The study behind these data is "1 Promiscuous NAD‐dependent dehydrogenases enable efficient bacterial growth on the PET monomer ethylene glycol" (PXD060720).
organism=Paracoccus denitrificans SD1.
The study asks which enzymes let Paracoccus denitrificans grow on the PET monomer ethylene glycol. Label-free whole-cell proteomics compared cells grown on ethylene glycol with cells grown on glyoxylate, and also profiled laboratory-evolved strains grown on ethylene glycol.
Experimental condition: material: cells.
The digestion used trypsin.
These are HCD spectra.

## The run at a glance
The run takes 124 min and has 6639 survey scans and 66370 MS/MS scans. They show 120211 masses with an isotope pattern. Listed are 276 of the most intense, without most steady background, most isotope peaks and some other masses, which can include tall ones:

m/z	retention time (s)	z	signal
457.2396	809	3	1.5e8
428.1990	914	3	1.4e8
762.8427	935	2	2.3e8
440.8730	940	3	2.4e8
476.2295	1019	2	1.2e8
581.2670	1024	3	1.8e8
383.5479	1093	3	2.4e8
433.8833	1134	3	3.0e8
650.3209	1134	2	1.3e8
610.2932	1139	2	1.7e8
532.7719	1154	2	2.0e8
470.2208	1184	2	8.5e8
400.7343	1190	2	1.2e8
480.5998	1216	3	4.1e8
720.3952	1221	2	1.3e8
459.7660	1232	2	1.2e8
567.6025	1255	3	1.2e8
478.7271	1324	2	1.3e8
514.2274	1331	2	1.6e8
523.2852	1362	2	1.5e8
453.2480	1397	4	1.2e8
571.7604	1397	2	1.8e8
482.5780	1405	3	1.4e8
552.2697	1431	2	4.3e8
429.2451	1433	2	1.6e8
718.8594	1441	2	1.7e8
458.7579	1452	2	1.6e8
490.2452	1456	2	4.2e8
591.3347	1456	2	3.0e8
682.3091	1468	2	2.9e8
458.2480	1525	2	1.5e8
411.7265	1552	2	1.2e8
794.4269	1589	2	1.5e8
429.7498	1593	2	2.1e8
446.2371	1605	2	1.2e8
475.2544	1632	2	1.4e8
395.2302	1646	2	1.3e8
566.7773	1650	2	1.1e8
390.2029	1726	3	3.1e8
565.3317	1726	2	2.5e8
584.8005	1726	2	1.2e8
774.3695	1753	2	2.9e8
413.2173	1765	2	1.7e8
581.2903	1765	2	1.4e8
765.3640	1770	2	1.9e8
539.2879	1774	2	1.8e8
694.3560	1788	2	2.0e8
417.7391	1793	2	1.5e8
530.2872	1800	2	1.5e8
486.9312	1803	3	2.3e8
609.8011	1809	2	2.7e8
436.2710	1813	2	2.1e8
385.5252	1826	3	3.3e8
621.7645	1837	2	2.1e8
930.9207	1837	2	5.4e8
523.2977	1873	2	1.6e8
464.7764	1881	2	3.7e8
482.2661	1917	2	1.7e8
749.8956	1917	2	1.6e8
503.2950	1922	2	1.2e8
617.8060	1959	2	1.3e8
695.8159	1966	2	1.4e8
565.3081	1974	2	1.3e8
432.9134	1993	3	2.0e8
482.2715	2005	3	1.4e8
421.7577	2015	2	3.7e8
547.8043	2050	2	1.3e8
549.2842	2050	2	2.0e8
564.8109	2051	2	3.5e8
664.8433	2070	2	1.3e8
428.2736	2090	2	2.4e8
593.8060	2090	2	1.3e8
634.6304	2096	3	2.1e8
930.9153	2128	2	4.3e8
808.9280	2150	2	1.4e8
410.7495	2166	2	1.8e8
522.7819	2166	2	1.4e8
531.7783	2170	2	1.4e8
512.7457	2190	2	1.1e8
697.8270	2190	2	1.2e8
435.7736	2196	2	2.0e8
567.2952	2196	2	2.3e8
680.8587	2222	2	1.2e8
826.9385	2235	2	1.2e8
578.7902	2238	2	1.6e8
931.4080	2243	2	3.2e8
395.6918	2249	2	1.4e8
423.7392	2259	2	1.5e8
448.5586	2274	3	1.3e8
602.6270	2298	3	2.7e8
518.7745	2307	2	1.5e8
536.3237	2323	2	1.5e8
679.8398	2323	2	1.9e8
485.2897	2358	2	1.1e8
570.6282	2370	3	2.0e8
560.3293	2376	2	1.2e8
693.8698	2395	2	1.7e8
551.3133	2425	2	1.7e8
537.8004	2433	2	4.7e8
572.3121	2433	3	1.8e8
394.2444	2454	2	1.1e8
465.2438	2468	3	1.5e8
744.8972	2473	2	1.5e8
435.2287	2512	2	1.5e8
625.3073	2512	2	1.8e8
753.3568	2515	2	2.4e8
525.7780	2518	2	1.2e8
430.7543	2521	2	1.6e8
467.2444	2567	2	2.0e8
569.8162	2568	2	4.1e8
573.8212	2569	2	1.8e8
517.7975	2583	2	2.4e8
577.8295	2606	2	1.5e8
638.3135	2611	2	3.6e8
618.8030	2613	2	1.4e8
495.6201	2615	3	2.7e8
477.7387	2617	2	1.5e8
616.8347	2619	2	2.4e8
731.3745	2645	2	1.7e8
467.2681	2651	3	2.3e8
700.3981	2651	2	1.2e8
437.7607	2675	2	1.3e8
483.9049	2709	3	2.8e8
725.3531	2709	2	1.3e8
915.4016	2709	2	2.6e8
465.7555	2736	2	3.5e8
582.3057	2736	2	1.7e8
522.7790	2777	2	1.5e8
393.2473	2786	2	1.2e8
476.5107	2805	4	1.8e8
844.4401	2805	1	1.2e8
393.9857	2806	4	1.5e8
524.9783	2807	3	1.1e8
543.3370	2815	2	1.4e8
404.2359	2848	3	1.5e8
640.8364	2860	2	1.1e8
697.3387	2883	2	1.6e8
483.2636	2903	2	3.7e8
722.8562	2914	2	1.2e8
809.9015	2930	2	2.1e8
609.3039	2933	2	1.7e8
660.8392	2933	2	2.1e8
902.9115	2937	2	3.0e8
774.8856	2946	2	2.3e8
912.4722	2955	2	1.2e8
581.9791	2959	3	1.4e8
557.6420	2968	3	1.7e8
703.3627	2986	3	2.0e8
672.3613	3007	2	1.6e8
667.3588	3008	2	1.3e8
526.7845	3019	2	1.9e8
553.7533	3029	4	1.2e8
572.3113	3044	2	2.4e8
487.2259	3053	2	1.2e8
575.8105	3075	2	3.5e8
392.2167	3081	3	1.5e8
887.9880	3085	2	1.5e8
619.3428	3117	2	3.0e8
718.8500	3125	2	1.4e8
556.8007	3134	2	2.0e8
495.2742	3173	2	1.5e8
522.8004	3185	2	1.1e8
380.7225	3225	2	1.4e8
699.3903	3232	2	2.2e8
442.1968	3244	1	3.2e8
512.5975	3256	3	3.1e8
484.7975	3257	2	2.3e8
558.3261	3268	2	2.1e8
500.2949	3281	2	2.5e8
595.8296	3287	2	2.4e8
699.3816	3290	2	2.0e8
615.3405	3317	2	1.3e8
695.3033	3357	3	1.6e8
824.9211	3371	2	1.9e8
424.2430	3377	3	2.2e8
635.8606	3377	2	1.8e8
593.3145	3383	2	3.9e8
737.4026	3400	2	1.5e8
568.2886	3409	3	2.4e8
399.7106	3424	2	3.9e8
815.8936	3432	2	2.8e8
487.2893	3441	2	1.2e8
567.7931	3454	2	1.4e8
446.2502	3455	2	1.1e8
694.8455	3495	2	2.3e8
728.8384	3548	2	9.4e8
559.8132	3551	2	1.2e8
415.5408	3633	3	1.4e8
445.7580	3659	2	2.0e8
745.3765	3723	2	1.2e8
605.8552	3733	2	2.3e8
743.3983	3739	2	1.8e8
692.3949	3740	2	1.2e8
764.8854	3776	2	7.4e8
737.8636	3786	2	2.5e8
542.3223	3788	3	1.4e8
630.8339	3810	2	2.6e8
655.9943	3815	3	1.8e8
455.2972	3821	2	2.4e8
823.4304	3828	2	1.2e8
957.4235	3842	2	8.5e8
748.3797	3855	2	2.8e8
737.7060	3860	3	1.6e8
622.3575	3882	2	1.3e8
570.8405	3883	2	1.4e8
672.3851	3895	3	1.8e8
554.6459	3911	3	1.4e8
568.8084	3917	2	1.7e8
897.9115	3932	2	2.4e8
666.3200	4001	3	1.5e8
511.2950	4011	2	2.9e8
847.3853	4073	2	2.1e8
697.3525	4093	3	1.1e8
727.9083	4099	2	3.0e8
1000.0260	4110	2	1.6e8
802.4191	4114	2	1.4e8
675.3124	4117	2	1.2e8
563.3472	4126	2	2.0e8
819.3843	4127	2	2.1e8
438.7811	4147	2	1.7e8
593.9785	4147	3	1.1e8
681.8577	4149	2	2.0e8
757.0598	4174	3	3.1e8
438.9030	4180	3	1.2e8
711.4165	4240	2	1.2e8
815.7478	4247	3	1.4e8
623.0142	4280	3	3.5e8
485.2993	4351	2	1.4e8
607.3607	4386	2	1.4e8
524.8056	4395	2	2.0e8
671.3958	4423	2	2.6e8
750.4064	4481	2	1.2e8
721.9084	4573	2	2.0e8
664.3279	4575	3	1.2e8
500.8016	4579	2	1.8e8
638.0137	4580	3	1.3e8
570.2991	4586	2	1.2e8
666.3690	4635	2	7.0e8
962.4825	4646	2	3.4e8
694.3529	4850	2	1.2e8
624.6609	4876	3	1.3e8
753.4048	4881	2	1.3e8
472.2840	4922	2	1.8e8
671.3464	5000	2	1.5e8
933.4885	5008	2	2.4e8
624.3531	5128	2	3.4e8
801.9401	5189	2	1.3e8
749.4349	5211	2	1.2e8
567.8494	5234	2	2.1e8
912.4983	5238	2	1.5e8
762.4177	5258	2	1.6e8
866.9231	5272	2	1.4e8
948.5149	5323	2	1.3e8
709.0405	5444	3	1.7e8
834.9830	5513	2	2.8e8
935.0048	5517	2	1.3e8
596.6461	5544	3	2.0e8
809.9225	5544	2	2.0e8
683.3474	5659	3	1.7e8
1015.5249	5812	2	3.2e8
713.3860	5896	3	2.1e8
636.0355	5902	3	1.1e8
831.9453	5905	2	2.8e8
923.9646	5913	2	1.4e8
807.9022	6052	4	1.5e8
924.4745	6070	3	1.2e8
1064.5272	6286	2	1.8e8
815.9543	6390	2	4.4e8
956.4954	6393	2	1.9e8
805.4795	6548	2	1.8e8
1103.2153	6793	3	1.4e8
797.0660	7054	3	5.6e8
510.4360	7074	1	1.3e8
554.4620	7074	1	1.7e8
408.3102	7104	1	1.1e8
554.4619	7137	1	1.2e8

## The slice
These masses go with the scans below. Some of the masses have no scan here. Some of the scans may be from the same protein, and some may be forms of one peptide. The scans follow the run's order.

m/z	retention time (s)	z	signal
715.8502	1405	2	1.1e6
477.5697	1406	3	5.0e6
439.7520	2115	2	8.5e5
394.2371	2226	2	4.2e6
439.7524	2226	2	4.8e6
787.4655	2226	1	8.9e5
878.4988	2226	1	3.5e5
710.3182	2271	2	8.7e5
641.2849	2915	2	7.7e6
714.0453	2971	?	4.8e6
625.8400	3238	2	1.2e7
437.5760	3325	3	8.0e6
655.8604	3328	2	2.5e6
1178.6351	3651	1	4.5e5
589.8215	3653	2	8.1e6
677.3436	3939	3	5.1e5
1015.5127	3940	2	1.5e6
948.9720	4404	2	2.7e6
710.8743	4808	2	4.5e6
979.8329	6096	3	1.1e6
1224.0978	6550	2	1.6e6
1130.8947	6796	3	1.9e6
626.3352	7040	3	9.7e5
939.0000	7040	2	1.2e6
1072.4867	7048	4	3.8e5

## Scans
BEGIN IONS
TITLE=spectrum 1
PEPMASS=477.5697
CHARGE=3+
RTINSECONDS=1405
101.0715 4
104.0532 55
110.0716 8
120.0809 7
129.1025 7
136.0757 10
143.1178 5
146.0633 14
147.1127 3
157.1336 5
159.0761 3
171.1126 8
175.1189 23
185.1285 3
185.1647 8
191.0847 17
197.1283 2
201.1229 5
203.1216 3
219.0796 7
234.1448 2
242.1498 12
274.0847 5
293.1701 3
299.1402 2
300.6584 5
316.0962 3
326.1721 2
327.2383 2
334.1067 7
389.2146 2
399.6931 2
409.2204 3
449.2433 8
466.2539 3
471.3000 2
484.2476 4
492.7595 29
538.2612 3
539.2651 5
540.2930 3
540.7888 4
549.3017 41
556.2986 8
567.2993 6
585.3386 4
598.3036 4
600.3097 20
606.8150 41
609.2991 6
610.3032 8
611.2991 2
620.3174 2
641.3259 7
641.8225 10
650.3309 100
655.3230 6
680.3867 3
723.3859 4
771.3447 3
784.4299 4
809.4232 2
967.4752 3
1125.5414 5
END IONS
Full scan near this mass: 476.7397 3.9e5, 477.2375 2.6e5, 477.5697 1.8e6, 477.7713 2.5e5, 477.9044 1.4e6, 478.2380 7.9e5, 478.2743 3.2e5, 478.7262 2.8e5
Peak assignments: 104.0532 = M immonium, 110.0716 = H immonium, 120.0809 = F immonium, 159.0761 = int. SA, 175.1189 = y1, 191.0847 = a2, 201.1229 = int. LS, 219.0796 = b2, 316.0962 = b3-H2O, 334.1067 = b3, 449.2433 = y7++, 484.2476 = y8-NH3++, 492.7595 = y8++, 540.2930 = y9-H2O++, 540.7888 = y9-NH3++, 549.3017 = y9++, 556.2986 = y4, 598.3036 = y10-NH3++, 606.8150 = y10++, 641.3259 = y11-H2O++, 641.8225 = y11-NH3++, 650.3309 = y11++, 809.4232 = y6-NH3
Matches:
1) MSDLSANRPFHR - very strong
Protein: AIPR protein (Pden_2090, A1B3T8)

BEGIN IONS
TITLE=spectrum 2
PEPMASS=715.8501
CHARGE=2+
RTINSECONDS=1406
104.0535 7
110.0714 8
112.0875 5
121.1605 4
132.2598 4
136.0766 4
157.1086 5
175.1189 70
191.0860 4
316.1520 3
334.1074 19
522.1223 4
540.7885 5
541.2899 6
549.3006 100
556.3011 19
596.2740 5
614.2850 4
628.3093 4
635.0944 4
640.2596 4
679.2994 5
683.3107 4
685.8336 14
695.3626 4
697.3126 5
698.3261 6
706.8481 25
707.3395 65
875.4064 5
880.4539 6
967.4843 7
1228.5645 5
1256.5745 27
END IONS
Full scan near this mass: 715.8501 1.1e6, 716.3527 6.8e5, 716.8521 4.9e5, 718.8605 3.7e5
Same neutral mass as scan 1, at another charge and at about the same time. Shared peaks include that scan's b3, y1, y4 and y9++.
Peak assignments: 104.0535 = M immonium, 110.0714 = H immonium, 112.0875 = R-NH3 immonium, 157.1086 = y1-H2O, 175.1189 = y1, 191.0860 = a2, 316.1520 = int. SDL, 334.1074 = b3, 540.7885 = y9-NH3++, 541.2899 = y9-NH3++ iso1, 549.3006 = y9++, 556.3011 = y4, 695.3626 = y5-NH3, 706.8481 = prec-H2O++, 707.3395 = prec-NH3++, 875.4064 = b8, 880.4539 = y7-NH3, 967.4843 = y8-NH3, 1256.5745 = b11
Matches:
1) MSDLSANRPFHR - strong
Protein: AIPR protein (Pden_2090, A1B3T8)

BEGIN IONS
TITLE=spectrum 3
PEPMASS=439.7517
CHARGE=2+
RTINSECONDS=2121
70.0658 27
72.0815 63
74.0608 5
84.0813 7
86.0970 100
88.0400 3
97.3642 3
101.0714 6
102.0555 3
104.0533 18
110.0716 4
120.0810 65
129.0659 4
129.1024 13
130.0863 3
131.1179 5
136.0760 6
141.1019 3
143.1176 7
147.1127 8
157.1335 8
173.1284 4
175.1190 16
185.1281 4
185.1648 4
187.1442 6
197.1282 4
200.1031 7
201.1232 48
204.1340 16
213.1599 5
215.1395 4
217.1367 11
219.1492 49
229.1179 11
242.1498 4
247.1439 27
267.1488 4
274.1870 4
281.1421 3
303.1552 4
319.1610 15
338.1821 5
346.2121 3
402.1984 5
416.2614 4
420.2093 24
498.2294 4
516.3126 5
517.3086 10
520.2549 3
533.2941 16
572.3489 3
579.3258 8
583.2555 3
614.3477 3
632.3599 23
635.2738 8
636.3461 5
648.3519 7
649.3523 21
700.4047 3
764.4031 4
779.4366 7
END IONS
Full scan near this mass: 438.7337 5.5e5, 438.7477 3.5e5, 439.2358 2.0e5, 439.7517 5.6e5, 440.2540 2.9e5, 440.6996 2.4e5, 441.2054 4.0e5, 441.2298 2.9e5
Peak assignments: 72.0815 = V immonium, 74.0608 = T immonium, 84.0813 = K-NH3 immonium, 86.0970 = L/I immonium, 88.0400 = D immonium, 120.0810 = F immonium, 129.1024 = y1-H2O, 130.0863 = y1-NH3, 147.1127 = y1, 185.1648 = int. VI-CO, 187.1442 = int. IT-CO, 197.1282 = int. IT-H2O, 204.1340 = y2, 213.1599 = int. VI, 215.1395 = int. IT, 219.1492 = a2, 247.1439 = b2, 267.1488 = y5++, 319.1610 = y3, 346.2121 = b3, 402.1984 = y4-H2O, 420.2093 = y4, 533.2941 = y5, 614.3477 = y6-H2O, 632.3599 = y6, 779.4366 = y7
Matches:
1) VFVITDGK - very strong
Protein: AIPR protein (Pden_2090, A1B3T8)

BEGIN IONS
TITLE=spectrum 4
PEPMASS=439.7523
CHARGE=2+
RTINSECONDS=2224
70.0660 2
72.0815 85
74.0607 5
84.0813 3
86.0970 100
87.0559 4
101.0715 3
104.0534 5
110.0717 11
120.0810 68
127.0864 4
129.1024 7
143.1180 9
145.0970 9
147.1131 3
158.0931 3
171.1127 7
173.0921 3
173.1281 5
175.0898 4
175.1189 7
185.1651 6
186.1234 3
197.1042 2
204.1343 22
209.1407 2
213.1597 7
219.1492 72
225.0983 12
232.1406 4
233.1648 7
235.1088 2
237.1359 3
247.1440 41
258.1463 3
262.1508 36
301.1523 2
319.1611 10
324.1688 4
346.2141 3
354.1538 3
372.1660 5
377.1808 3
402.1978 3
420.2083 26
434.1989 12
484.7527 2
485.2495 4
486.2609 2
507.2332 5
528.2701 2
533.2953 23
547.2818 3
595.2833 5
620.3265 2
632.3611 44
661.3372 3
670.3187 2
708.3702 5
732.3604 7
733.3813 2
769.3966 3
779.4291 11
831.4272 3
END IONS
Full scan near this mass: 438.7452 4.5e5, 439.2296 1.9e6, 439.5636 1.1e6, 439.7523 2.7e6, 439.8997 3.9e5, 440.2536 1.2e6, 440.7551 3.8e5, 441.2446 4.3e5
The same precursor as scan 3, but 2 min later. Recurring here: scan 3's b3, y1, y2, y3, y4, y5, y6 and y7.
Peak assignments: 72.0815 = V immonium, 74.0607 = T immonium, 84.0813 = K-NH3 immonium, 86.0970 = L/I immonium, 120.0810 = F immonium, 129.1024 = y1-H2O, 147.1131 = y1, 185.1651 = int. VI-CO, 186.1234 = y2-H2O, 204.1343 = y2, 213.1597 = int. VI, 219.1492 = a2, 247.1440 = b2, 258.1463 = y5-H2O++, 301.1523 = y3-H2O, 319.1611 = y3, 346.2141 = b3, 402.1978 = y4-H2O, 420.2083 = y4, 533.2953 = y5, 632.3611 = y6, 779.4291 = y7
Matches:
1) VFVITDGK - very strong
Protein: AIPR protein (Pden_2090, A1B3T8)
Another precursor seems to contribute: LFSHVANLGDSR, 3+, precursor 439.23. Ions: 175.1189 = y1, 262.1508 = y2, 377.1808 = y3, 434.1989 = y4, 485.2495 = b4, 547.2818 = y5, 732.3604 = y7, 769.3966 = b7, 831.4272 = y8

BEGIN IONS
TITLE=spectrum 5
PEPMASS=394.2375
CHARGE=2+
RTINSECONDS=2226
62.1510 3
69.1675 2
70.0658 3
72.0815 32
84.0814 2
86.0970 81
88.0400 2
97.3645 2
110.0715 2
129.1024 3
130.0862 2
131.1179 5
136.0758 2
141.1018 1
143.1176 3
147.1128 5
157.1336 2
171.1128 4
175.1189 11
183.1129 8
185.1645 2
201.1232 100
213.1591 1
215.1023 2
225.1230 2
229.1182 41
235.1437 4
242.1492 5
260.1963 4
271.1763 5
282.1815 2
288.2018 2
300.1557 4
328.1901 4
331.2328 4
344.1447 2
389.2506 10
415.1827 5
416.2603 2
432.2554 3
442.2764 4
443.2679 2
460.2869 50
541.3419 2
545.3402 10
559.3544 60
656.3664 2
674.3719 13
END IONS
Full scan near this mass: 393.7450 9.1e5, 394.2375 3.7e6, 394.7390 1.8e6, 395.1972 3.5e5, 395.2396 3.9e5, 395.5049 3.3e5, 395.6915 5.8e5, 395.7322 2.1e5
Peak assignments: 72.0815 = V immonium, 86.0970 = L/I immonium, 88.0400 = a1, 143.1176 = int. VA-CO, 171.1128 = int. VA, 175.1189 = y1, 185.1645 = int. LV-CO, 201.1232 = a2, 213.1591 = int. LV, 229.1182 = b2, 271.1763 = y2-NH3, 288.2018 = y2, 328.1901 = b3, 389.2506 = y3, 442.2764 = y4-H2O, 460.2869 = y4, 541.3419 = y5-H2O, 559.3544 = y5
Matches:
1) DLVATIR - very strong
Protein: AIPR protein (Pden_2090, A1B3T8)

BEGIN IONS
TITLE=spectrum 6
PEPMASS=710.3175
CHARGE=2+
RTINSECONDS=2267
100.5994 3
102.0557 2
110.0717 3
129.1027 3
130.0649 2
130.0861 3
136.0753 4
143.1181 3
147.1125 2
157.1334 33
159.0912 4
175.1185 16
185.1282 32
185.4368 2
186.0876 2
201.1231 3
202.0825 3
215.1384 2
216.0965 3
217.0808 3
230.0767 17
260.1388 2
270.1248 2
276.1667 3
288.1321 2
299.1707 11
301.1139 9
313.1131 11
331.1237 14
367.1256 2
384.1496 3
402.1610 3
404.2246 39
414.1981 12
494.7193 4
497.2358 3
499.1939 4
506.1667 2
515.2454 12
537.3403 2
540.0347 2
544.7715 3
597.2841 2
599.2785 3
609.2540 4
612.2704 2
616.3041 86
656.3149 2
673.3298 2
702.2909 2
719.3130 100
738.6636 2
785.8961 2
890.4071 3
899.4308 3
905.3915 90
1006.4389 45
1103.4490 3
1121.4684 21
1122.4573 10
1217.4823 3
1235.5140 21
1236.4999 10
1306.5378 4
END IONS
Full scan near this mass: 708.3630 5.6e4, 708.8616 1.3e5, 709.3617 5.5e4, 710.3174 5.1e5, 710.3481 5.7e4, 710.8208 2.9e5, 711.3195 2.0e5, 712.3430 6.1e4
Peak assignments: 157.1334 = a2, 159.0912 = W immonium, 175.1185 = y1, 185.1282 = b2, 186.0876 = int. AN, 202.0825 = int. ND-CO, 217.0808 = int. DT, 230.0767 = int. ND, 260.1388 = int. TW-CO, 270.1248 = int. TW-H2O, 276.1667 = y2, 288.1321 = int. TW, 299.1707 = b3, 301.1139 = int. AND, 313.1131 = int. NDT-H2O, 331.1237 = int. NDT, 402.1610 = int. ANDT, 404.2246 = y4, 414.1981 = b4, 494.7193 = y9-H2O++, 497.2358 = b5-H2O, 506.1667 = int. DTWC, 515.2454 = b5, 599.2785 = y6-NH3, 609.2540 = y11-H2O++, 616.3041 = y6, 702.2909 = y7-NH3, 719.3130 = y7, 905.3915 = y8, 1006.4389 = y9, 1103.4490 = y10-H2O, 1121.4684 = y10, 1235.5140 = y11, 1306.5378 = y12
Matches:
1) LANDTWCPDGATR - strong
Protein: AIPR protein (Pden_2090, A1B3T8)

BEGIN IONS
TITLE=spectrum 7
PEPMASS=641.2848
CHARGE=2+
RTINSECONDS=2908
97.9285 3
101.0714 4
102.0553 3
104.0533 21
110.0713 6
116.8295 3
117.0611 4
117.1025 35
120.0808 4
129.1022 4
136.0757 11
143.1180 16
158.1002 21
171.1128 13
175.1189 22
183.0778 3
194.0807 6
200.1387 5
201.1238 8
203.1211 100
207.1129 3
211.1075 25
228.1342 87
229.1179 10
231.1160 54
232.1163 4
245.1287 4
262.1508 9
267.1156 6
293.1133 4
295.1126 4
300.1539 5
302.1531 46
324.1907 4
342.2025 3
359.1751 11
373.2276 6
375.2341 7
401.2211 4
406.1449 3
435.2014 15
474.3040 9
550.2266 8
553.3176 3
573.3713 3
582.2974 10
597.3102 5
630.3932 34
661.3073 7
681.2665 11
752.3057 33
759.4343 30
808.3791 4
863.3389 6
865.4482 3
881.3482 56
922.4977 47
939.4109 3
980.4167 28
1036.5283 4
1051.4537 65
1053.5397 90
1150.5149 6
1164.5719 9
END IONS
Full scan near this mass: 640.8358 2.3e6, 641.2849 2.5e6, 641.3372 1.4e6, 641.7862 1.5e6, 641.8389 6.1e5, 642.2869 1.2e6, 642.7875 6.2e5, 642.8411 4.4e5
Peak assignments: 102.0553 = E immonium, 104.0533 = M immonium, 143.1180 = int. VA-CO, 171.1128 = int. VA, 175.1189 = y1, 201.1238 = int. VE-CO, 203.1211 = a2, 211.1075 = int. VE-H2O, 229.1179 = int. VE, 231.1160 = b2, 300.1539 = int. AVE, 302.1531 = b3, 373.2276 = a4, 401.2211 = b4, 435.2014 = y3, 550.2266 = y4, 681.2665 = y5, 752.3057 = y6, 863.3389 = y7-H2O, 881.3482 = y7, 980.4167 = y8, 1051.4537 = y9, 1150.5149 = y10
Matches:
1) MVAVEAMDMER - very strong
Protein: AIPR protein (Pden_2090, A1B3T8)
Another precursor seems to contribute: VQMYEGVVISR, 2+, precursor 640.84. Ions: 228.1342 = b2, 262.1508 = y2, 359.1751 = b3, 375.2341 = y3, 474.3040 = y4, 573.3713 = y5, 630.3932 = y6, 759.4343 = y7, 922.4977 = y8, 1053.5397 = y9

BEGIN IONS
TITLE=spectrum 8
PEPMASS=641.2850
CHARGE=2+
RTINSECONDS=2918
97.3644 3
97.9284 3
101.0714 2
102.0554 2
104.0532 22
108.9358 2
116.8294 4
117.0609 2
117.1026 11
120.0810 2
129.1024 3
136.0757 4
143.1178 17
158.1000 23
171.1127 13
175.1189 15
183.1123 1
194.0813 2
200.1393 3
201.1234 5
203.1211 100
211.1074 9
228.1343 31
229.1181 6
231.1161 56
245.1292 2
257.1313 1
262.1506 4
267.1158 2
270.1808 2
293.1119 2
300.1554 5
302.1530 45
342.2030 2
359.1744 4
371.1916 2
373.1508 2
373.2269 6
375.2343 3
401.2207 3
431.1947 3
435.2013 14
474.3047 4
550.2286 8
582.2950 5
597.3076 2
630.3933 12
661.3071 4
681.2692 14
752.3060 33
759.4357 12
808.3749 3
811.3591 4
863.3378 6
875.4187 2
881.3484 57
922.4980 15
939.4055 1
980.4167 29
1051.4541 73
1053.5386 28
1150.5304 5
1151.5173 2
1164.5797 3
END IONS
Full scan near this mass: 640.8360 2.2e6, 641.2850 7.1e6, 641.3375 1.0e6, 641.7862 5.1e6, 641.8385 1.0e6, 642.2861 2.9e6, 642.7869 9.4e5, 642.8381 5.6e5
The same precursor as scan 7 and at about the same time. The peaks in common include that scan's y3, y4, y5, y6, y7, y8, y9 and y10.
Peak assignments: 102.0554 = E immonium, 104.0532 = M immonium, 143.1178 = int. VA-CO, 171.1127 = int. VA, 175.1189 = y1, 201.1234 = int. VE-CO, 203.1211 = a2, 211.1074 = int. VE-H2O, 229.1181 = int. VE, 231.1161 = b2, 270.1808 = int. VAV, 300.1554 = int. AVE, 302.1530 = b3, 371.1916 = int. AVEA, 373.2269 = a4, 401.2207 = b4, 431.1947 = int. VEAM, 435.2013 = y3, 550.2286 = y4, 681.2692 = y5, 752.3060 = y6, 863.3378 = y7-H2O, 881.3484 = y7, 980.4167 = y8, 1051.4541 = y9, 1150.5304 = y10
Matches:
1) MVAVEAMDMER - very strong
Protein: AIPR protein (Pden_2090, A1B3T8)
Another precursor seems to contribute: VQMYEGVVISR, 2+, precursor 640.84. Ions: 228.1343 = b2, 262.1506 = y2, 359.1744 = b3, 375.2343 = y3, 474.3047 = y4, 630.3933 = y6, 759.4357 = y7, 922.4980 = y8, 1053.5386 = y9

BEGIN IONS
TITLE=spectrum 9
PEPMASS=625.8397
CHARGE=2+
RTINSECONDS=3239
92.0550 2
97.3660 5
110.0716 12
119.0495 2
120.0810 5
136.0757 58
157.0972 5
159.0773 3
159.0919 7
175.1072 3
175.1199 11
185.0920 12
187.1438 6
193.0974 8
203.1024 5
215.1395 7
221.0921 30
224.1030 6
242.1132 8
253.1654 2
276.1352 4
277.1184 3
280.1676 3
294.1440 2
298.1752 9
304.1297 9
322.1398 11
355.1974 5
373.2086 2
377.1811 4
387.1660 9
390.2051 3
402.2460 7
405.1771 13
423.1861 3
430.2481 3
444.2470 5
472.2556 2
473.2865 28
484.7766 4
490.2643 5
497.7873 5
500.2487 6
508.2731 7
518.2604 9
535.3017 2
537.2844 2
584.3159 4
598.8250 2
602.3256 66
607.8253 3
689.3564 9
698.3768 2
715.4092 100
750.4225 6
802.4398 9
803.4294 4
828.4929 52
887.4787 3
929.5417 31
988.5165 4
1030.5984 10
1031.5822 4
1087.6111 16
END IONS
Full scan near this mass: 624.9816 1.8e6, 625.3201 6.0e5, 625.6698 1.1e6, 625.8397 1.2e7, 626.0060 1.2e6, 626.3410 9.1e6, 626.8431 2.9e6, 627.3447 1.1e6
Peak assignments: 136.0757 = Y immonium, 159.0773 = int. GT, 175.1072 = int. TT-CO, 175.1199 = y1, 185.0920 = int. TT-H2O, 187.1438 = int. TL-CO, 193.0974 = a2, 203.1024 = int. TT, 215.1395 = int. TL, 221.0921 = b2, 294.1440 = a3, 304.1297 = b3-H2O, 322.1398 = b3, 373.2086 = int. GTTL, 402.2460 = y3, 405.1771 = b4-H2O, 423.1861 = b4, 473.2865 = y4, 518.2604 = b5-H2O, 535.3017 = y10-H2O++, 584.3159 = y5-H2O, 602.3256 = y5, 698.3768 = y6-NH3, 715.4092 = y6, 828.4929 = y7, 929.5417 = y8, 1030.5984 = y9, 1087.6111 = y10
Matches:
1) YGTTLLEANIR - very strong
Protein: AIPR protein (Pden_2090, A1B3T8)
Another precursor seems to contribute: LRPPSAQHWLGTDALGR, 3+, precursor 625.67. Ions: 689.3564 = y7, 750.4225 = b7, 802.4398 = y8, 887.4787 = b8, 988.5165 = y9

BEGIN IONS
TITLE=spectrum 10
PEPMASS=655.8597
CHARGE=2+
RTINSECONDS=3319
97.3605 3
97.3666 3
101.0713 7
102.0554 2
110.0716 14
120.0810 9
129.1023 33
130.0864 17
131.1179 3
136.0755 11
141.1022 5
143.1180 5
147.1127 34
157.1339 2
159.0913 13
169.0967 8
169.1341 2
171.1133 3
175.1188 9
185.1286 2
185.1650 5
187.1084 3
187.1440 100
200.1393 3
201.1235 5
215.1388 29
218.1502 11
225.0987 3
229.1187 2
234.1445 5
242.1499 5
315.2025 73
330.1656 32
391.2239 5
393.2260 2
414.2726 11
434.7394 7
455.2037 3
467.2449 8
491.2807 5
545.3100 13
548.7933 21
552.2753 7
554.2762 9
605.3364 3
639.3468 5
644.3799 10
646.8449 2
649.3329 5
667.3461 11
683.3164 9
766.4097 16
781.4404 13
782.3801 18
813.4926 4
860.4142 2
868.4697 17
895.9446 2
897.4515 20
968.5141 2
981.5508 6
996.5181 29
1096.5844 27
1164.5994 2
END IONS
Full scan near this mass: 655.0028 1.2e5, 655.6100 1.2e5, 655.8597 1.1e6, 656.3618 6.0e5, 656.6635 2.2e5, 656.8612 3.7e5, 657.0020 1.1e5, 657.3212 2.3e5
Peak assignments: 110.0716 = H immonium, 129.1023 = y1-H2O, 130.0864 = y1-NH3, 141.1022 = int. PA-CO, 147.1127 = y1, 169.0967 = int. PA, 187.1440 = a2, 200.1393 = y2-H2O, 201.1235 = y2-NH3, 215.1388 = b2, 218.1502 = y2, 225.0987 = int. SH, 229.1187 = int. ID, 315.2025 = y3, 330.1656 = b3, 391.2239 = y7++, 414.2726 = y4, 434.7394 = y8++, 455.2037 = int. SHVM, 467.2449 = int. HVMV, 491.2807 = y9++, 545.3100 = y5, 548.7933 = y10++, 605.3364 = y11++, 639.3468 = a6, 644.3799 = y6, 649.3329 = b6-H2O, 667.3461 = b6, 766.4097 = b7, 781.4404 = y7, 868.4697 = y8, 897.4515 = b8, 981.5508 = y9, 996.5181 = b9, 1096.5844 = y10, 1164.5994 = b11
Matches:
1) TIDLSHVMVPAK - very strong
Protein: AIPR protein (Pden_2090, A1B3T8)

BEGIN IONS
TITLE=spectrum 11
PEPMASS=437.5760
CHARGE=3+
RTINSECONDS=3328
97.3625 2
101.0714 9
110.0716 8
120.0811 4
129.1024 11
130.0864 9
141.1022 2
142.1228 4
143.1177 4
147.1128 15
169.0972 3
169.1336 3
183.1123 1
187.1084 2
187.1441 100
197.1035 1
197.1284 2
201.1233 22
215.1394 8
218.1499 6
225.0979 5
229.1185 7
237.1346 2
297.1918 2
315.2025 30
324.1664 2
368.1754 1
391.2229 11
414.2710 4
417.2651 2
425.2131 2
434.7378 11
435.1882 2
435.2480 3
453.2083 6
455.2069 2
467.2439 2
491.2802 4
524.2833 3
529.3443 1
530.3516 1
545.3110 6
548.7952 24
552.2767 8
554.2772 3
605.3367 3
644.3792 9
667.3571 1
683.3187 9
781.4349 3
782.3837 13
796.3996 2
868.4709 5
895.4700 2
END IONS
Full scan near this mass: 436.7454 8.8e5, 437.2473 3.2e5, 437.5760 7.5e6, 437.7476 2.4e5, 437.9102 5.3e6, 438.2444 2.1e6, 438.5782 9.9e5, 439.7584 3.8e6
Same neutral mass as scan 10, at another charge and at about the same time. Shared peaks include that scan's y6, y7, y7++, y8, y8++, y9++, y10++ and y11++.
Peak assignments: 110.0716 = H immonium, 129.1024 = y1-H2O, 130.0864 = y1-NH3, 141.1022 = int. PA-CO, 147.1128 = y1, 169.0972 = int. PA, 187.1441 = a2, 197.1035 = int. SH-CO, 197.1284 = b2-H2O, 201.1233 = y2-NH3, 215.1394 = b2, 218.1499 = y2, 225.0979 = int. SH, 229.1185 = int. ID, 237.1346 = int. HV, 297.1918 = y3-H2O, 315.2025 = y3, 324.1664 = int. SHV, 368.1754 = int. HVM, 391.2229 = y7++, 414.2710 = y4, 434.7378 = y8++, 453.2083 = int. DLSH, 455.2069 = int. SHVM, 467.2439 = int. HVMV, 491.2802 = y9++, 545.3110 = y5, 548.7952 = y10++, 605.3367 = y11++, 644.3792 = y6, 781.4349 = y7, 868.4709 = y8
Matches:
1) TIDLSHVMVPAK - very strong
Protein: AIPR protein (Pden_2090, A1B3T8)

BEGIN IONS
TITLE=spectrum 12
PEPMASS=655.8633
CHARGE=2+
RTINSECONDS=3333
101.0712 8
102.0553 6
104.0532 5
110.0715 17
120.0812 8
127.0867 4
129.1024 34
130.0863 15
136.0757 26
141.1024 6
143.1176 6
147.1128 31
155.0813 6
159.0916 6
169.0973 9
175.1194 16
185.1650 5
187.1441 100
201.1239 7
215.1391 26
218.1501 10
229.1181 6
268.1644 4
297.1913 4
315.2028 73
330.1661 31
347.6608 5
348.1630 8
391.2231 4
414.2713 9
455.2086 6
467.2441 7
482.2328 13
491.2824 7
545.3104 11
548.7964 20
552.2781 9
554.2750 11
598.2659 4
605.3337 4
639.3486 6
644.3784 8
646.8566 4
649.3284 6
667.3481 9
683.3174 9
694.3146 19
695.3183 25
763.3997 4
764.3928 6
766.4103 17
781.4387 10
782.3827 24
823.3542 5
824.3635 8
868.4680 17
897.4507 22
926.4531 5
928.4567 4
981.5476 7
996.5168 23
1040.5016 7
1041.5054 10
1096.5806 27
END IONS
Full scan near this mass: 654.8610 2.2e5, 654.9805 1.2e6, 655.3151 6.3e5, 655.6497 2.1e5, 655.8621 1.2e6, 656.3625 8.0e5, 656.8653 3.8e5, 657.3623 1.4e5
The same neutral mass as scan 11, in a different charge state and at about the same time. The peaks in common include scan 11's y5, y6, y7, y7++, y8, y9++, y10++ and y11++.
Peak assignments: 104.0532 = M immonium, 110.0715 = H immonium, 129.1024 = y1-H2O, 130.0863 = y1-NH3, 141.1024 = int. PA-CO, 147.1128 = y1, 169.0973 = int. PA, 187.1441 = a2, 201.1239 = y2-NH3, 215.1391 = b2, 218.1501 = y2, 229.1181 = int. ID, 268.1644 = int. VPA, 297.1913 = y3-H2O, 315.2028 = y3, 330.1661 = b3, 391.2231 = y7++, 414.2713 = y4, 455.2086 = int. SHVM, 467.2441 = int. HVMV, 491.2824 = y9++, 545.3104 = y5, 548.7964 = y10++, 605.3337 = y11++, 644.3784 = y6, 646.8566 = prec-H2O++, 649.3284 = b6-H2O, 766.4103 = b7, 781.4387 = y7, 868.4680 = y8, 897.4507 = b8, 981.5476 = y9, 996.5168 = b9, 1096.5806 = y10
Matches:
1) TIDLSHVMVPAK - very strong
Protein: AIPR protein (Pden_2090, A1B3T8)

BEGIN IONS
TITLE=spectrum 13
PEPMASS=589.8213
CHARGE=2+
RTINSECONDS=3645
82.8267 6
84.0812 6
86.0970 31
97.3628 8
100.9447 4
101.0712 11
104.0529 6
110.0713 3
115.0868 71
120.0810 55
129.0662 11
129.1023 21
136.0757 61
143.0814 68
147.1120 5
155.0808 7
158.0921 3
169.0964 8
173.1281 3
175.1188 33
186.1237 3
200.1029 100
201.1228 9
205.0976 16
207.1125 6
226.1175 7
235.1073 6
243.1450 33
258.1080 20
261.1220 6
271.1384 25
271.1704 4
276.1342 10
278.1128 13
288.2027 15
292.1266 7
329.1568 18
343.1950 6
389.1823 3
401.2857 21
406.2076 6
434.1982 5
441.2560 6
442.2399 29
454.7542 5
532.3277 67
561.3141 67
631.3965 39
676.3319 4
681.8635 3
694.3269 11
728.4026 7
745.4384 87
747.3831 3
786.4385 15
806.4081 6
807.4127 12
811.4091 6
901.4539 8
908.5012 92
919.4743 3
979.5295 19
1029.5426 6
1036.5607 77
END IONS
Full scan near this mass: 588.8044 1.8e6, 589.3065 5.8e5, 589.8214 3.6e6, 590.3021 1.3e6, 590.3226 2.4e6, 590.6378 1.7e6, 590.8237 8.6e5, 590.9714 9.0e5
Peak assignments: 86.0970 = L/I immonium, 101.0712 = int. AG-CO, 104.0529 = M immonium, 115.0868 = a2, 129.0662 = int. AG, 136.0757 = Y immonium, 143.0814 = b2, 158.0921 = y1-NH3, 175.1188 = y1, 200.1029 = b3, 207.1125 = int. AY-CO, 235.1073 = int. AY, 243.1450 = a4, 271.1384 = b4, 278.1128 = int. YN, 288.2027 = y2, 292.1266 = int. GAY, 401.2857 = y3, 406.2076 = a5, 434.1982 = b5, 454.7542 = y7++, 532.3277 = y4, 631.3965 = y5, 745.4384 = y6, 908.5012 = y7, 979.5295 = y8, 1036.5607 = y9
Matches:
1) AAGAYNVMLLR - very strong
Protein: AIPR protein (Pden_2090, A1B3T8)

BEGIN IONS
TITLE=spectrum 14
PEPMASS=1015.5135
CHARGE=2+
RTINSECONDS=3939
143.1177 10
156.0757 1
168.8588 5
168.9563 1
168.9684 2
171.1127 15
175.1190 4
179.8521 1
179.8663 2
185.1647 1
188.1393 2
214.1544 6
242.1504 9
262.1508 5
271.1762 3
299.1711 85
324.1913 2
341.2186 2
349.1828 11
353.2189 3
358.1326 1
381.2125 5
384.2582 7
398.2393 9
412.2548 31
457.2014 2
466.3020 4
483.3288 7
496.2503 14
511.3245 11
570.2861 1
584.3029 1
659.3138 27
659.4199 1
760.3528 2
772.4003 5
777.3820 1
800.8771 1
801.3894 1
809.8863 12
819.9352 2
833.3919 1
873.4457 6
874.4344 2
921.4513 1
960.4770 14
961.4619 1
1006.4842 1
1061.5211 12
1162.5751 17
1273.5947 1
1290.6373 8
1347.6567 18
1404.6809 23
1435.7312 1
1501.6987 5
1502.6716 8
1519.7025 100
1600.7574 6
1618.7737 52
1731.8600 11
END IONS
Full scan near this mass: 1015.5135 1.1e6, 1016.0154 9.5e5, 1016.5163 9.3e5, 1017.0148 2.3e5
Peak assignments: 143.1177 = a2, 171.1127 = b2, 175.1190 = y1, 214.1544 = int. LQ-CO, 242.1504 = int. LQ, 262.1508 = y2, 271.1762 = a3, 299.1711 = b3, 341.2186 = int. QIV, 349.1828 = y3, 358.1326 = int. N[Deamidated]GGQ, 384.2582 = a4, 412.2548 = b4, 483.3288 = a5, 496.2503 = y4, 511.3245 = b5, 659.3138 = y5, 760.3528 = y14++, 772.4003 = y6, 800.8771 = y15-H2O++, 809.8863 = y15++, 873.4457 = y7, 921.4513 = y17-H2O++, 960.4770 = y8, 1061.5211 = y9, 1162.5751 = y10, 1273.5947 = y11-NH3, 1290.6373 = y11, 1347.6567 = y12, 1404.6809 = y13, 1501.6987 = y14-H2O, 1502.6716 = y14-NH3, 1519.7025 = y14, 1600.7574 = y15-H2O, 1618.7737 = y15, 1731.8600 = y16
Matches:
1) GLQIVN[Deamidated]GGQTTSTIYFSSR - very strong
Protein: AIPR protein (Pden_2090, A1B3T8)

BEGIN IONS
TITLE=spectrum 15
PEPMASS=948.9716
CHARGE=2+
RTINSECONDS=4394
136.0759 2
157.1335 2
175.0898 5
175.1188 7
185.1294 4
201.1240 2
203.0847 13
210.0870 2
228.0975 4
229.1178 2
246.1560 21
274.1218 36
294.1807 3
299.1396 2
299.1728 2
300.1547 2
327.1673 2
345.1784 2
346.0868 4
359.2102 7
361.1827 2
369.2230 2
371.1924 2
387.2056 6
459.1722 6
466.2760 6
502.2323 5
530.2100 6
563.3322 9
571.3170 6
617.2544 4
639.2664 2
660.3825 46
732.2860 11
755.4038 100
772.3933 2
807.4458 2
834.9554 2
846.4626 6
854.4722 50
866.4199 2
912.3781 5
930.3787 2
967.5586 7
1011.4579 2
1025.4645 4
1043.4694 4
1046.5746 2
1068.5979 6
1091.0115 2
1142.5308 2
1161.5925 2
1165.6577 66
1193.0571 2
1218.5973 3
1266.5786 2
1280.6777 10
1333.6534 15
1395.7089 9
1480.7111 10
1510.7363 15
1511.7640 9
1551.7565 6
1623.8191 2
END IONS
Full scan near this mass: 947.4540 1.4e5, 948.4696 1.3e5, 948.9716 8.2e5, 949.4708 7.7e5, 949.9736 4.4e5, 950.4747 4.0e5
Peak assignments: 157.1335 = int. AL-CO, 175.0898 = a2, 175.1188 = y1, 185.1294 = int. AL, 201.1240 = int. LD-CO, 203.0847 = b2, 229.1178 = int. LD, 246.1560 = y2, 274.1218 = b3, 300.1547 = int. ALD, 346.0868 = int. DDD, 359.2102 = a4, 361.1827 = y3, 371.1924 = int. AALD, 387.2056 = b4, 459.1722 = int. LDDD, 502.2323 = b5, 571.3170 = y5, 617.2544 = b6, 732.2860 = b7, 755.4038 = y7, 854.4722 = y8, 912.3781 = b9-H2O, 930.3787 = b9, 967.5586 = y9, 1025.4645 = b10-H2O, 1043.4694 = b10, 1068.5979 = y10, 1142.5308 = b11, 1165.6577 = y11, 1280.6777 = y12, 1395.7089 = y13, 1510.7363 = y14, 1623.8191 = y15
Matches:
1) MAALDDDPTIVPSPLDAR - very strong
Protein: AIPR protein (Pden_2090, A1B3T8)

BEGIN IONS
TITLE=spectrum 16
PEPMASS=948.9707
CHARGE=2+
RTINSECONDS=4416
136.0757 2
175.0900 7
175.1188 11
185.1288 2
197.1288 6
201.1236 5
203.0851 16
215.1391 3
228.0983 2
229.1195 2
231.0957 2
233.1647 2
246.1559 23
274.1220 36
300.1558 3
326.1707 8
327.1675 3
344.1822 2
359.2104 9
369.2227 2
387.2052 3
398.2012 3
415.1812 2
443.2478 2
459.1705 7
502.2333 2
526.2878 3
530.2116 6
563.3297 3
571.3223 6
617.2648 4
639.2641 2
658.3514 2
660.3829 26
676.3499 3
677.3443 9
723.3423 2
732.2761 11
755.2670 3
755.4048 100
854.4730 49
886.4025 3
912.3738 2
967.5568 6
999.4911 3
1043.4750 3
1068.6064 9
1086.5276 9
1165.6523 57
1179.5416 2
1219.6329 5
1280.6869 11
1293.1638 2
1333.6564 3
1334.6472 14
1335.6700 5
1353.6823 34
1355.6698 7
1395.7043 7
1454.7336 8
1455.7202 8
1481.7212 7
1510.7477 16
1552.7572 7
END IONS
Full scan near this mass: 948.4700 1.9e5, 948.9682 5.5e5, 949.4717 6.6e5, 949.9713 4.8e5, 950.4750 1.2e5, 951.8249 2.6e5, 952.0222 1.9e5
The same precursor as scan 15 and at about the same time. The peaks in common include scan 15's y7, y8, y9, y10, y11, y12, y13 and y14.
Peak assignments: 175.0900 = a2, 175.1188 = y1, 185.1288 = int. AL, 197.1288 = int. VP, 201.1236 = int. LD-CO, 203.0851 = b2, 215.1391 = int. TI, 229.1195 = int. LD, 246.1559 = y2, 274.1220 = b3, 300.1558 = int. ALD, 326.1707 = int. PLD, 359.2104 = a4, 387.2052 = b4, 415.1812 = int. ALDD, 459.1705 = int. LDDD, 502.2333 = b5, 526.2878 = y10-NH3++, 571.3223 = y5, 617.2648 = b6, 658.3514 = y6, 755.4048 = y7, 854.4730 = y8, 912.3738 = b9-H2O, 967.5568 = y9, 1043.4750 = b10, 1068.6064 = y10, 1165.6523 = y11, 1280.6869 = y12, 1395.7043 = y13, 1510.7477 = y14
Matches:
1) MAALDDDPTIVPSPLDAR - very strong
Protein: AIPR protein (Pden_2090, A1B3T8)

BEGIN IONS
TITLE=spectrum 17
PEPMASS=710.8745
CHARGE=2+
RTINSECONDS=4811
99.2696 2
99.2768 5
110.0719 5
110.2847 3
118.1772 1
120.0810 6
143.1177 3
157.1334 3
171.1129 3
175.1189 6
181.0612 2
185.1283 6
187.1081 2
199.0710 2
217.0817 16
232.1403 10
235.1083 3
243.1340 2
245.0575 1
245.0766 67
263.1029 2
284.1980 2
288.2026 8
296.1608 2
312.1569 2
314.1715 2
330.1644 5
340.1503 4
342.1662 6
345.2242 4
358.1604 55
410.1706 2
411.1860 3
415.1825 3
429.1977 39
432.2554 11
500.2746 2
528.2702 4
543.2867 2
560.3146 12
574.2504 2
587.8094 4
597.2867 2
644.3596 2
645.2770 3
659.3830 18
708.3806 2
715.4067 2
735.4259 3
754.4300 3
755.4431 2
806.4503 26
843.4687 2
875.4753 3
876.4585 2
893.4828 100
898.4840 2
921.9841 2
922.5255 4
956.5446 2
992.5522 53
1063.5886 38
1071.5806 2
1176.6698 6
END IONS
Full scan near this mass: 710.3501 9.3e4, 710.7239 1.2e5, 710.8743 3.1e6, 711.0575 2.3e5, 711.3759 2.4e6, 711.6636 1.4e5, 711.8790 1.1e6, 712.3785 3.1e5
Peak assignments: 120.0810 = F immonium, 143.1177 = int. AV-CO, 157.1334 = int. LA-CO, 171.1129 = int. AV, 175.1189 = y1, 185.1283 = int. LA, 187.1081 = int. VS, 217.0817 = a2, 232.1403 = y2, 235.1083 = int. SF, 243.1340 = int. EL, 245.0766 = b2, 284.1980 = int. LAV, 296.1608 = int. ELA-H2O, 314.1715 = int. ELA, 330.1644 = a3, 340.1503 = b3-H2O, 345.2242 = y3, 358.1604 = b3, 411.1860 = b4-H2O, 429.1977 = b4, 432.2554 = y4, 500.2746 = a5, 528.2702 = b5, 543.2867 = y5-NH3, 560.3146 = y5, 597.2867 = b6-H2O, 644.3596 = y12-H2O++, 659.3830 = y6, 806.4503 = y7, 875.4753 = y8-H2O, 876.4585 = y8-NH3, 893.4828 = y8, 992.5522 = y9, 1063.5886 = y10, 1176.6698 = y11
Matches:
1) DELAVSFVQSIGR - very strong
Protein: AIPR protein (Pden_2090, A1B3T8)

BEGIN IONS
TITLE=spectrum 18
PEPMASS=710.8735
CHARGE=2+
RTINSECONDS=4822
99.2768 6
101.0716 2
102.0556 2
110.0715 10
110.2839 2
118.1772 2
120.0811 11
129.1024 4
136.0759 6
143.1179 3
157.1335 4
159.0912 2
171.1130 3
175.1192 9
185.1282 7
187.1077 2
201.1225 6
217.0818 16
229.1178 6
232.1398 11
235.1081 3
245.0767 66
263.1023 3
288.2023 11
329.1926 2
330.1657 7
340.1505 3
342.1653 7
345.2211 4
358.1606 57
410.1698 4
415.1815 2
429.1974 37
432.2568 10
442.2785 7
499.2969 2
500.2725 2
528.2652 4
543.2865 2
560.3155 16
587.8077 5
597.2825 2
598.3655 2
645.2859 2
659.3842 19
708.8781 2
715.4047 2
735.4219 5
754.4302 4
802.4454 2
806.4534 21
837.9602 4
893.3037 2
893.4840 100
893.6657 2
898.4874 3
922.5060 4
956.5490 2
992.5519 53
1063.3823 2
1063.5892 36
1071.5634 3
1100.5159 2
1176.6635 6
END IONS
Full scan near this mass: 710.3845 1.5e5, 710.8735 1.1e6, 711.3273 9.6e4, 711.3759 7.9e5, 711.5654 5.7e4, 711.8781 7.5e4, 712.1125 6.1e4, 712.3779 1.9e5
Same precursor as scan 17 and at about the same time. The peaks in common include that scan's y4, y5, y6, y7, y8, y9, y10 and y11.
Peak assignments: 101.0716 = Q immonium, 102.0556 = E immonium, 120.0811 = F immonium, 143.1179 = int. AV-CO, 157.1335 = int. LA-CO, 171.1130 = int. AV, 175.1192 = y1, 185.1282 = int. LA, 187.1077 = int. VS, 201.1225 = int. SI, 217.0818 = a2, 232.1398 = y2, 235.1081 = int. SF, 245.0767 = b2, 330.1657 = a3, 340.1505 = b3-H2O, 345.2211 = y3, 358.1606 = b3, 429.1974 = b4, 432.2568 = y4, 500.2725 = a5, 528.2652 = b5, 543.2865 = y5-NH3, 560.3155 = y5, 597.2825 = b6-H2O, 659.3842 = y6, 806.4534 = y7, 893.4840 = y8, 992.5519 = y9, 1063.5892 = y10, 1176.6635 = y11
Matches:
1) DELAVSFVQSIGR - very strong
Protein: AIPR protein (Pden_2090, A1B3T8)

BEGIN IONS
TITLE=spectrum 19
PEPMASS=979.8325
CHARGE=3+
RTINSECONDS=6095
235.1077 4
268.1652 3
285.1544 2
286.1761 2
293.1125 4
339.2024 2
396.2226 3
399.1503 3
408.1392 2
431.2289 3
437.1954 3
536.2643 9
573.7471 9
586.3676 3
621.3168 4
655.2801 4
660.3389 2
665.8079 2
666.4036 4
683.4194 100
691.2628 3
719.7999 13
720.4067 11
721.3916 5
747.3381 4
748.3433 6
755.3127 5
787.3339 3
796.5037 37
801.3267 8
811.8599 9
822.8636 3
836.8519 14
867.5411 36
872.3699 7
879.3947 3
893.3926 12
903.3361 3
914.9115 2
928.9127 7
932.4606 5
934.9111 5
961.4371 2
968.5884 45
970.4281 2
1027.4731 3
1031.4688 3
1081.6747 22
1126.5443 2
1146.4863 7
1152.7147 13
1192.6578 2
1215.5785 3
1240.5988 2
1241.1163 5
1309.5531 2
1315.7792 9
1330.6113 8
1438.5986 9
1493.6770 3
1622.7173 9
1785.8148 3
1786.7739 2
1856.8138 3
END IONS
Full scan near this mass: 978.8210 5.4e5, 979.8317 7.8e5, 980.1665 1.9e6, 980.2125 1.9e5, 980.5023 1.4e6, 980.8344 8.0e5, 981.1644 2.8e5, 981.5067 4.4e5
Peak assignments: 235.1077 = int. YA, 268.1652 = int. IPG, 286.1761 = int. ALT, 293.1125 = int. YE, 339.2024 = int. AIPG, 396.2226 = int. IPGQ, 399.1503 = int. DPDA, 408.1392 = int. DYE, 437.1954 = int. PCVH, 536.2643 = int. PCVHV, 586.3676 = y5, 621.3168 = b6, 665.8079 = b13++, 683.4194 = y6, 747.3381 = b14++, 796.5037 = y7, 811.8599 = b15++, 867.5411 = y8, 893.3926 = b16++, 928.9127 = b17++, 932.4606 = b9, 968.5884 = y9, 1081.6747 = y10, 1126.5443 = b11-H2O, 1152.7147 = y11, 1215.5785 = b12, 1315.7792 = y12, 1330.6113 = b13, 1493.6770 = b14, 1622.7173 = b15, 1856.8138 = b17
Matches:
1) ALPCVHVPDPDADYEYALTAIPGQLIR - strong
Protein: AIPR protein (Pden_2090, A1B3T8)

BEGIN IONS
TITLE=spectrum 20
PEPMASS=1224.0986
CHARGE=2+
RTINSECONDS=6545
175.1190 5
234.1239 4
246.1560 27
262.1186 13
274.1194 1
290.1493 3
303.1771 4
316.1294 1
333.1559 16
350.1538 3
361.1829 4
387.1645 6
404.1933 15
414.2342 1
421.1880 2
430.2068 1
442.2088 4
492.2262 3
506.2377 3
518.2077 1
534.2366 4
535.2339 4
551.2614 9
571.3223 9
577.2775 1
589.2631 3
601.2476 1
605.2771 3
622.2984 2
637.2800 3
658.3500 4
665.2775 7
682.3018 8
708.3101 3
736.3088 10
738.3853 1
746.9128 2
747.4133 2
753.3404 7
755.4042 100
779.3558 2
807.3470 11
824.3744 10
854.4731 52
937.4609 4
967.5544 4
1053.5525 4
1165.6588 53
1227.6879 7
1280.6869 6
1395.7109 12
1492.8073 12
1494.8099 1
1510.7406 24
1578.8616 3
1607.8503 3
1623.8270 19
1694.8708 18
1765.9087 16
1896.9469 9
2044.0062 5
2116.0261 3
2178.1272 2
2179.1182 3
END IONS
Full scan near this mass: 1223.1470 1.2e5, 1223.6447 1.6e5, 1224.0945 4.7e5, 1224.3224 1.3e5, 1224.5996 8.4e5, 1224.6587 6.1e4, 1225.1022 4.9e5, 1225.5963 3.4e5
Relative to scan 15, this peptide measures about 550.25 Da heavier. The peaks in common include that scan's y7, y8, y9, y11, y12, y13, y14 and y15. Moved by the same mass: scan 15's b2 to 753.3404 (b7 here), b3 to 824.3744 (b8 here), b4 to 937.4609 (b9 here).
Peak assignments: 175.1190 = y1, 234.1239 = a2, 246.1560 = y2, 262.1186 = b2, 274.1194 = int. MAA, 290.1493 = int. FAA, 316.1294 = b3-NH3, 333.1559 = b3, 350.1538 = int. AFM, 361.1829 = y3, 387.1645 = b4-NH3, 404.1933 = b4, 421.1880 = int. AAFM, 534.2366 = b5-NH3, 551.2614 = b5, 571.3223 = y5, 658.3500 = y6, 665.2775 = b6-NH3, 682.3018 = b6, 736.3088 = b7-NH3, 738.3853 = y7-NH3, 753.3404 = b7, 755.4042 = y7, 807.3470 = b8-NH3, 824.3744 = b8, 854.4731 = y8, 937.4609 = b9, 967.5544 = y9, 1165.6588 = y11, 1280.6869 = y12, 1395.7109 = y13, 1510.7406 = y14, 1623.8270 = y15, 1694.8708 = y16, 1765.9087 = y17, 1896.9469 = y18, 2044.0062 = y19
Matches:
1) NFAAFMAALDDDPTIVPSPLDAR - very strong
Protein: AIPR protein (Pden_2090, A1B3T8)

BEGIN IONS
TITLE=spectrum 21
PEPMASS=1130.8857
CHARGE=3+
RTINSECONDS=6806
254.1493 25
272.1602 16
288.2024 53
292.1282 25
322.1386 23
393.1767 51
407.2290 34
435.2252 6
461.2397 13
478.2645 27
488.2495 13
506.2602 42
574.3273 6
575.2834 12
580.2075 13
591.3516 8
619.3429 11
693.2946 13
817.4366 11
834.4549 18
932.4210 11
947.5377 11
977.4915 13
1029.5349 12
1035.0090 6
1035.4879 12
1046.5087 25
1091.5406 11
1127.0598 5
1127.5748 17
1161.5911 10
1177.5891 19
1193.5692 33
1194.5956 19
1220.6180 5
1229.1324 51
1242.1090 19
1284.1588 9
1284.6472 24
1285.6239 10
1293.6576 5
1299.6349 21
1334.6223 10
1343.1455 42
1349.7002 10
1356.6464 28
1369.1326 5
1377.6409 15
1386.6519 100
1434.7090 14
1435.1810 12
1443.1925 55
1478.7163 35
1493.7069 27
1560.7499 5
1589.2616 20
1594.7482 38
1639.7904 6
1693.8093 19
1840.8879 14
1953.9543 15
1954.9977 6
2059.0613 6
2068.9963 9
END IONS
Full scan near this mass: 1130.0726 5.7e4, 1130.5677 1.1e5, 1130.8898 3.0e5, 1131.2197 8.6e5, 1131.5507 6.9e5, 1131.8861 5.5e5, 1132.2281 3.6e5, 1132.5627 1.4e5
Peak assignments: 254.1493 = b3-H2O, 272.1602 = b3, 288.2024 = y2, 292.1282 = int. GYA, 322.1386 = int. TGY, 393.1767 = int. TGYA, 407.2290 = a4, 435.2252 = b4, 478.2645 = a5, 488.2495 = b5-H2O, 506.2602 = b5, 591.3516 = a6, 619.3429 = b6, 977.4915 = y16++, 1035.0090 = y17++, 1046.5087 = y9, 1091.5406 = y18++, 1127.0598 = y19++, 1177.5891 = y20++, 1193.5692 = y10, 1242.1090 = y21++, 1299.6349 = y22++, 1334.6223 = y23-NH3++, 1343.1455 = y23++, 1356.6464 = y11, 1377.6409 = y24-H2O++, 1386.6519 = y24++, 1443.1925 = y25++, 1478.7163 = y26++, 1493.7069 = y12, 1594.7482 = y13, 1693.8093 = y14, 1840.8879 = y15, 1953.9543 = y16, 2068.9963 = y17
Matches:
1) ITGYALSSDETALDLFVTHYFGTEELNDLR - very strong
Protein: AIPR protein (Pden_2090, A1B3T8)

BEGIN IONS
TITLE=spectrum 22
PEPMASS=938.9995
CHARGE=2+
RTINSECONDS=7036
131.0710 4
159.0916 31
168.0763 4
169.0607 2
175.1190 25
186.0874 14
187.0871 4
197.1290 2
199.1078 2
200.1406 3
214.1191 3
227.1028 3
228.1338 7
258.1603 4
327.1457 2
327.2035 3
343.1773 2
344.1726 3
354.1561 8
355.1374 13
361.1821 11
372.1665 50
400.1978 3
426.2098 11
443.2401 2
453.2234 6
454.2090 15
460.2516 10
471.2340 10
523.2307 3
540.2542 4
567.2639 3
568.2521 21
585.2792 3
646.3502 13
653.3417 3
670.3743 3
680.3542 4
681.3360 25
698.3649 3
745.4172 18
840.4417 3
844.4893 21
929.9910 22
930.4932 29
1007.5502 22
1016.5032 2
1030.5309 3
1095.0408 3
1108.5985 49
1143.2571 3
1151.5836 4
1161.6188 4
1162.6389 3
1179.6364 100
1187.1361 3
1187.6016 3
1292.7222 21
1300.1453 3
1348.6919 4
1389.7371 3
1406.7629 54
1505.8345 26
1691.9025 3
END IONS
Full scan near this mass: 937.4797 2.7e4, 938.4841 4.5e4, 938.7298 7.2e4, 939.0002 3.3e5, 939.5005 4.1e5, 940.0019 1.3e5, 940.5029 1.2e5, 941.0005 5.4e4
Peak assignments: 159.0916 = W immonium, 168.0763 = b2-H2O, 169.0607 = b2-NH3, 175.1190 = y1, 186.0874 = b2, 200.1406 = int. NI-CO, 214.1191 = int. VN, 228.1338 = int. NI, 327.2035 = int. VNI, 343.1773 = int. GWV, 344.1726 = a3, 354.1561 = b3-H2O, 355.1374 = b3-NH3, 361.1821 = y3, 372.1665 = b3, 400.1978 = int. WVN, 443.2401 = a4, 453.2234 = b4-H2O, 454.2090 = b4-NH3, 460.2516 = y4, 471.2340 = b4, 567.2639 = b5-H2O, 568.2521 = b5-NH3, 585.2792 = b5, 646.3502 = y6, 680.3542 = b6-H2O, 681.3360 = b6-NH3, 698.3649 = b6, 745.4172 = y7, 844.4893 = y8, 929.9910 = prec-H2O++, 930.4932 = prec-NH3++, 1007.5502 = y9, 1108.5985 = y10, 1161.6188 = y11-H2O, 1179.6364 = y11, 1292.7222 = y12, 1389.7371 = y13-NH3, 1406.7629 = y13, 1505.8345 = y14, 1691.9025 = y15
Matches:
1) QGWVNIATYVVSVVADR - very strong
Protein: AIPR protein (Pden_2090, A1B3T8)

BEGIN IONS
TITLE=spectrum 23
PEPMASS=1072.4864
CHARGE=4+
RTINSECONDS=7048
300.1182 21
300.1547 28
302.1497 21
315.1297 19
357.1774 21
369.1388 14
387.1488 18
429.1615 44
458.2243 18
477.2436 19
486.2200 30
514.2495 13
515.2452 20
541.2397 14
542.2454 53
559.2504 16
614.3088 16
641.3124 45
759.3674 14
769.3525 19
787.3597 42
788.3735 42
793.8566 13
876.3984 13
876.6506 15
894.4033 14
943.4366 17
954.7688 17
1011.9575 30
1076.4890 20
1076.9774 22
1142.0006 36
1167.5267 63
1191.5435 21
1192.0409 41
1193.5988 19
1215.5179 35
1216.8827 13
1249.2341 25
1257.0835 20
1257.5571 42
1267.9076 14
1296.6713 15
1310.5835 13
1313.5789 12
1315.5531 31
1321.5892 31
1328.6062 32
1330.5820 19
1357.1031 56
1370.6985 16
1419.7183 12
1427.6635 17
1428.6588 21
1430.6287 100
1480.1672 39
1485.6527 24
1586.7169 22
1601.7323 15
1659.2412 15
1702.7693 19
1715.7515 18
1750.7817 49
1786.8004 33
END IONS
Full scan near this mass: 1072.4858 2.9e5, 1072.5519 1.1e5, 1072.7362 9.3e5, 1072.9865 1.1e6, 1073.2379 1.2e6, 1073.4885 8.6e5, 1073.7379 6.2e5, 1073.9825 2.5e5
Peak assignments: -
Matches: unknown

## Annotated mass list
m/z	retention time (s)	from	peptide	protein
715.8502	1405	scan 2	MSDLSANRPFHR	AIPR protein (A1B3T8)
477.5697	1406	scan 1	MSDLSANRPFHR	AIPR protein (A1B3T8)
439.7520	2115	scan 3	VFVITDGK	AIPR protein (A1B3T8)
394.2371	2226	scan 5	DLVATIR	AIPR protein (A1B3T8)
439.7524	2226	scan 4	VFVITDGK	AIPR protein (A1B3T8)
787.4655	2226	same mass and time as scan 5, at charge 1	DLVATIR	AIPR protein (A1B3T8)
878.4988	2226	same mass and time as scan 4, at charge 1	VFVITDGK	AIPR protein (A1B3T8)
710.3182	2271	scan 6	LANDTWCPDGATR	AIPR protein (A1B3T8)
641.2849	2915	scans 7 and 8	MVAVEAMDMER	AIPR protein (A1B3T8)
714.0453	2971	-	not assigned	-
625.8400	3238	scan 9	YGTTLLEANIR	AIPR protein (A1B3T8)
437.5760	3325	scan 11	TIDLSHVMVPAK	AIPR protein (A1B3T8)
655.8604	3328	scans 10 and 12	TIDLSHVMVPAK	AIPR protein (A1B3T8)
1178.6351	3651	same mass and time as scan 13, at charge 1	AAGAYNVMLLR	AIPR protein (A1B3T8)
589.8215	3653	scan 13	AAGAYNVMLLR	AIPR protein (A1B3T8)
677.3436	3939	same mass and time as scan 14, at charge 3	GLQIVN[Deamidated]GGQTTSTIYFSSR	AIPR protein (A1B3T8)
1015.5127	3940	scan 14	GLQIVN[Deamidated]GGQTTSTIYFSSR	AIPR protein (A1B3T8)
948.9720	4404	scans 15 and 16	MAALDDDPTIVPSPLDAR	AIPR protein (A1B3T8)
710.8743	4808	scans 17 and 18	DELAVSFVQSIGR	AIPR protein (A1B3T8)
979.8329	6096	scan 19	ALPCVHVPDPDADYEYALTAIPGQLIR	AIPR protein (A1B3T8)
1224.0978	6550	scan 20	NFAAFMAALDDDPTIVPSPLDAR	AIPR protein (A1B3T8)
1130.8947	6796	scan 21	ITGYALSSDETALDLFVTHYFGTEELNDLR	AIPR protein (A1B3T8)
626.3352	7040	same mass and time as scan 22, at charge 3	QGWVNIATYVVSVVADR	AIPR protein (A1B3T8)
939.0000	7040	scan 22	QGWVNIATYVVSVVADR	AIPR protein (A1B3T8)
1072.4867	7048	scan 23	not assigned	-

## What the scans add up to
- Scans 1, 2, 3, 4, 5, 6, 7, 8, 9, 10, 11, 12, 13, 14, 15, 16, 17, 18, 19, 20, 21 and 22: 15 peptides of AIPR protein (Pden_2090, A1B3T8). These scans cover residues 69-98, 133-139, 150-157, 172-182, 193-232, 238-248, 303-321, 325-336, 367-378, 383-395, 401-411, 458-480 and 510-526 of its 600 residues.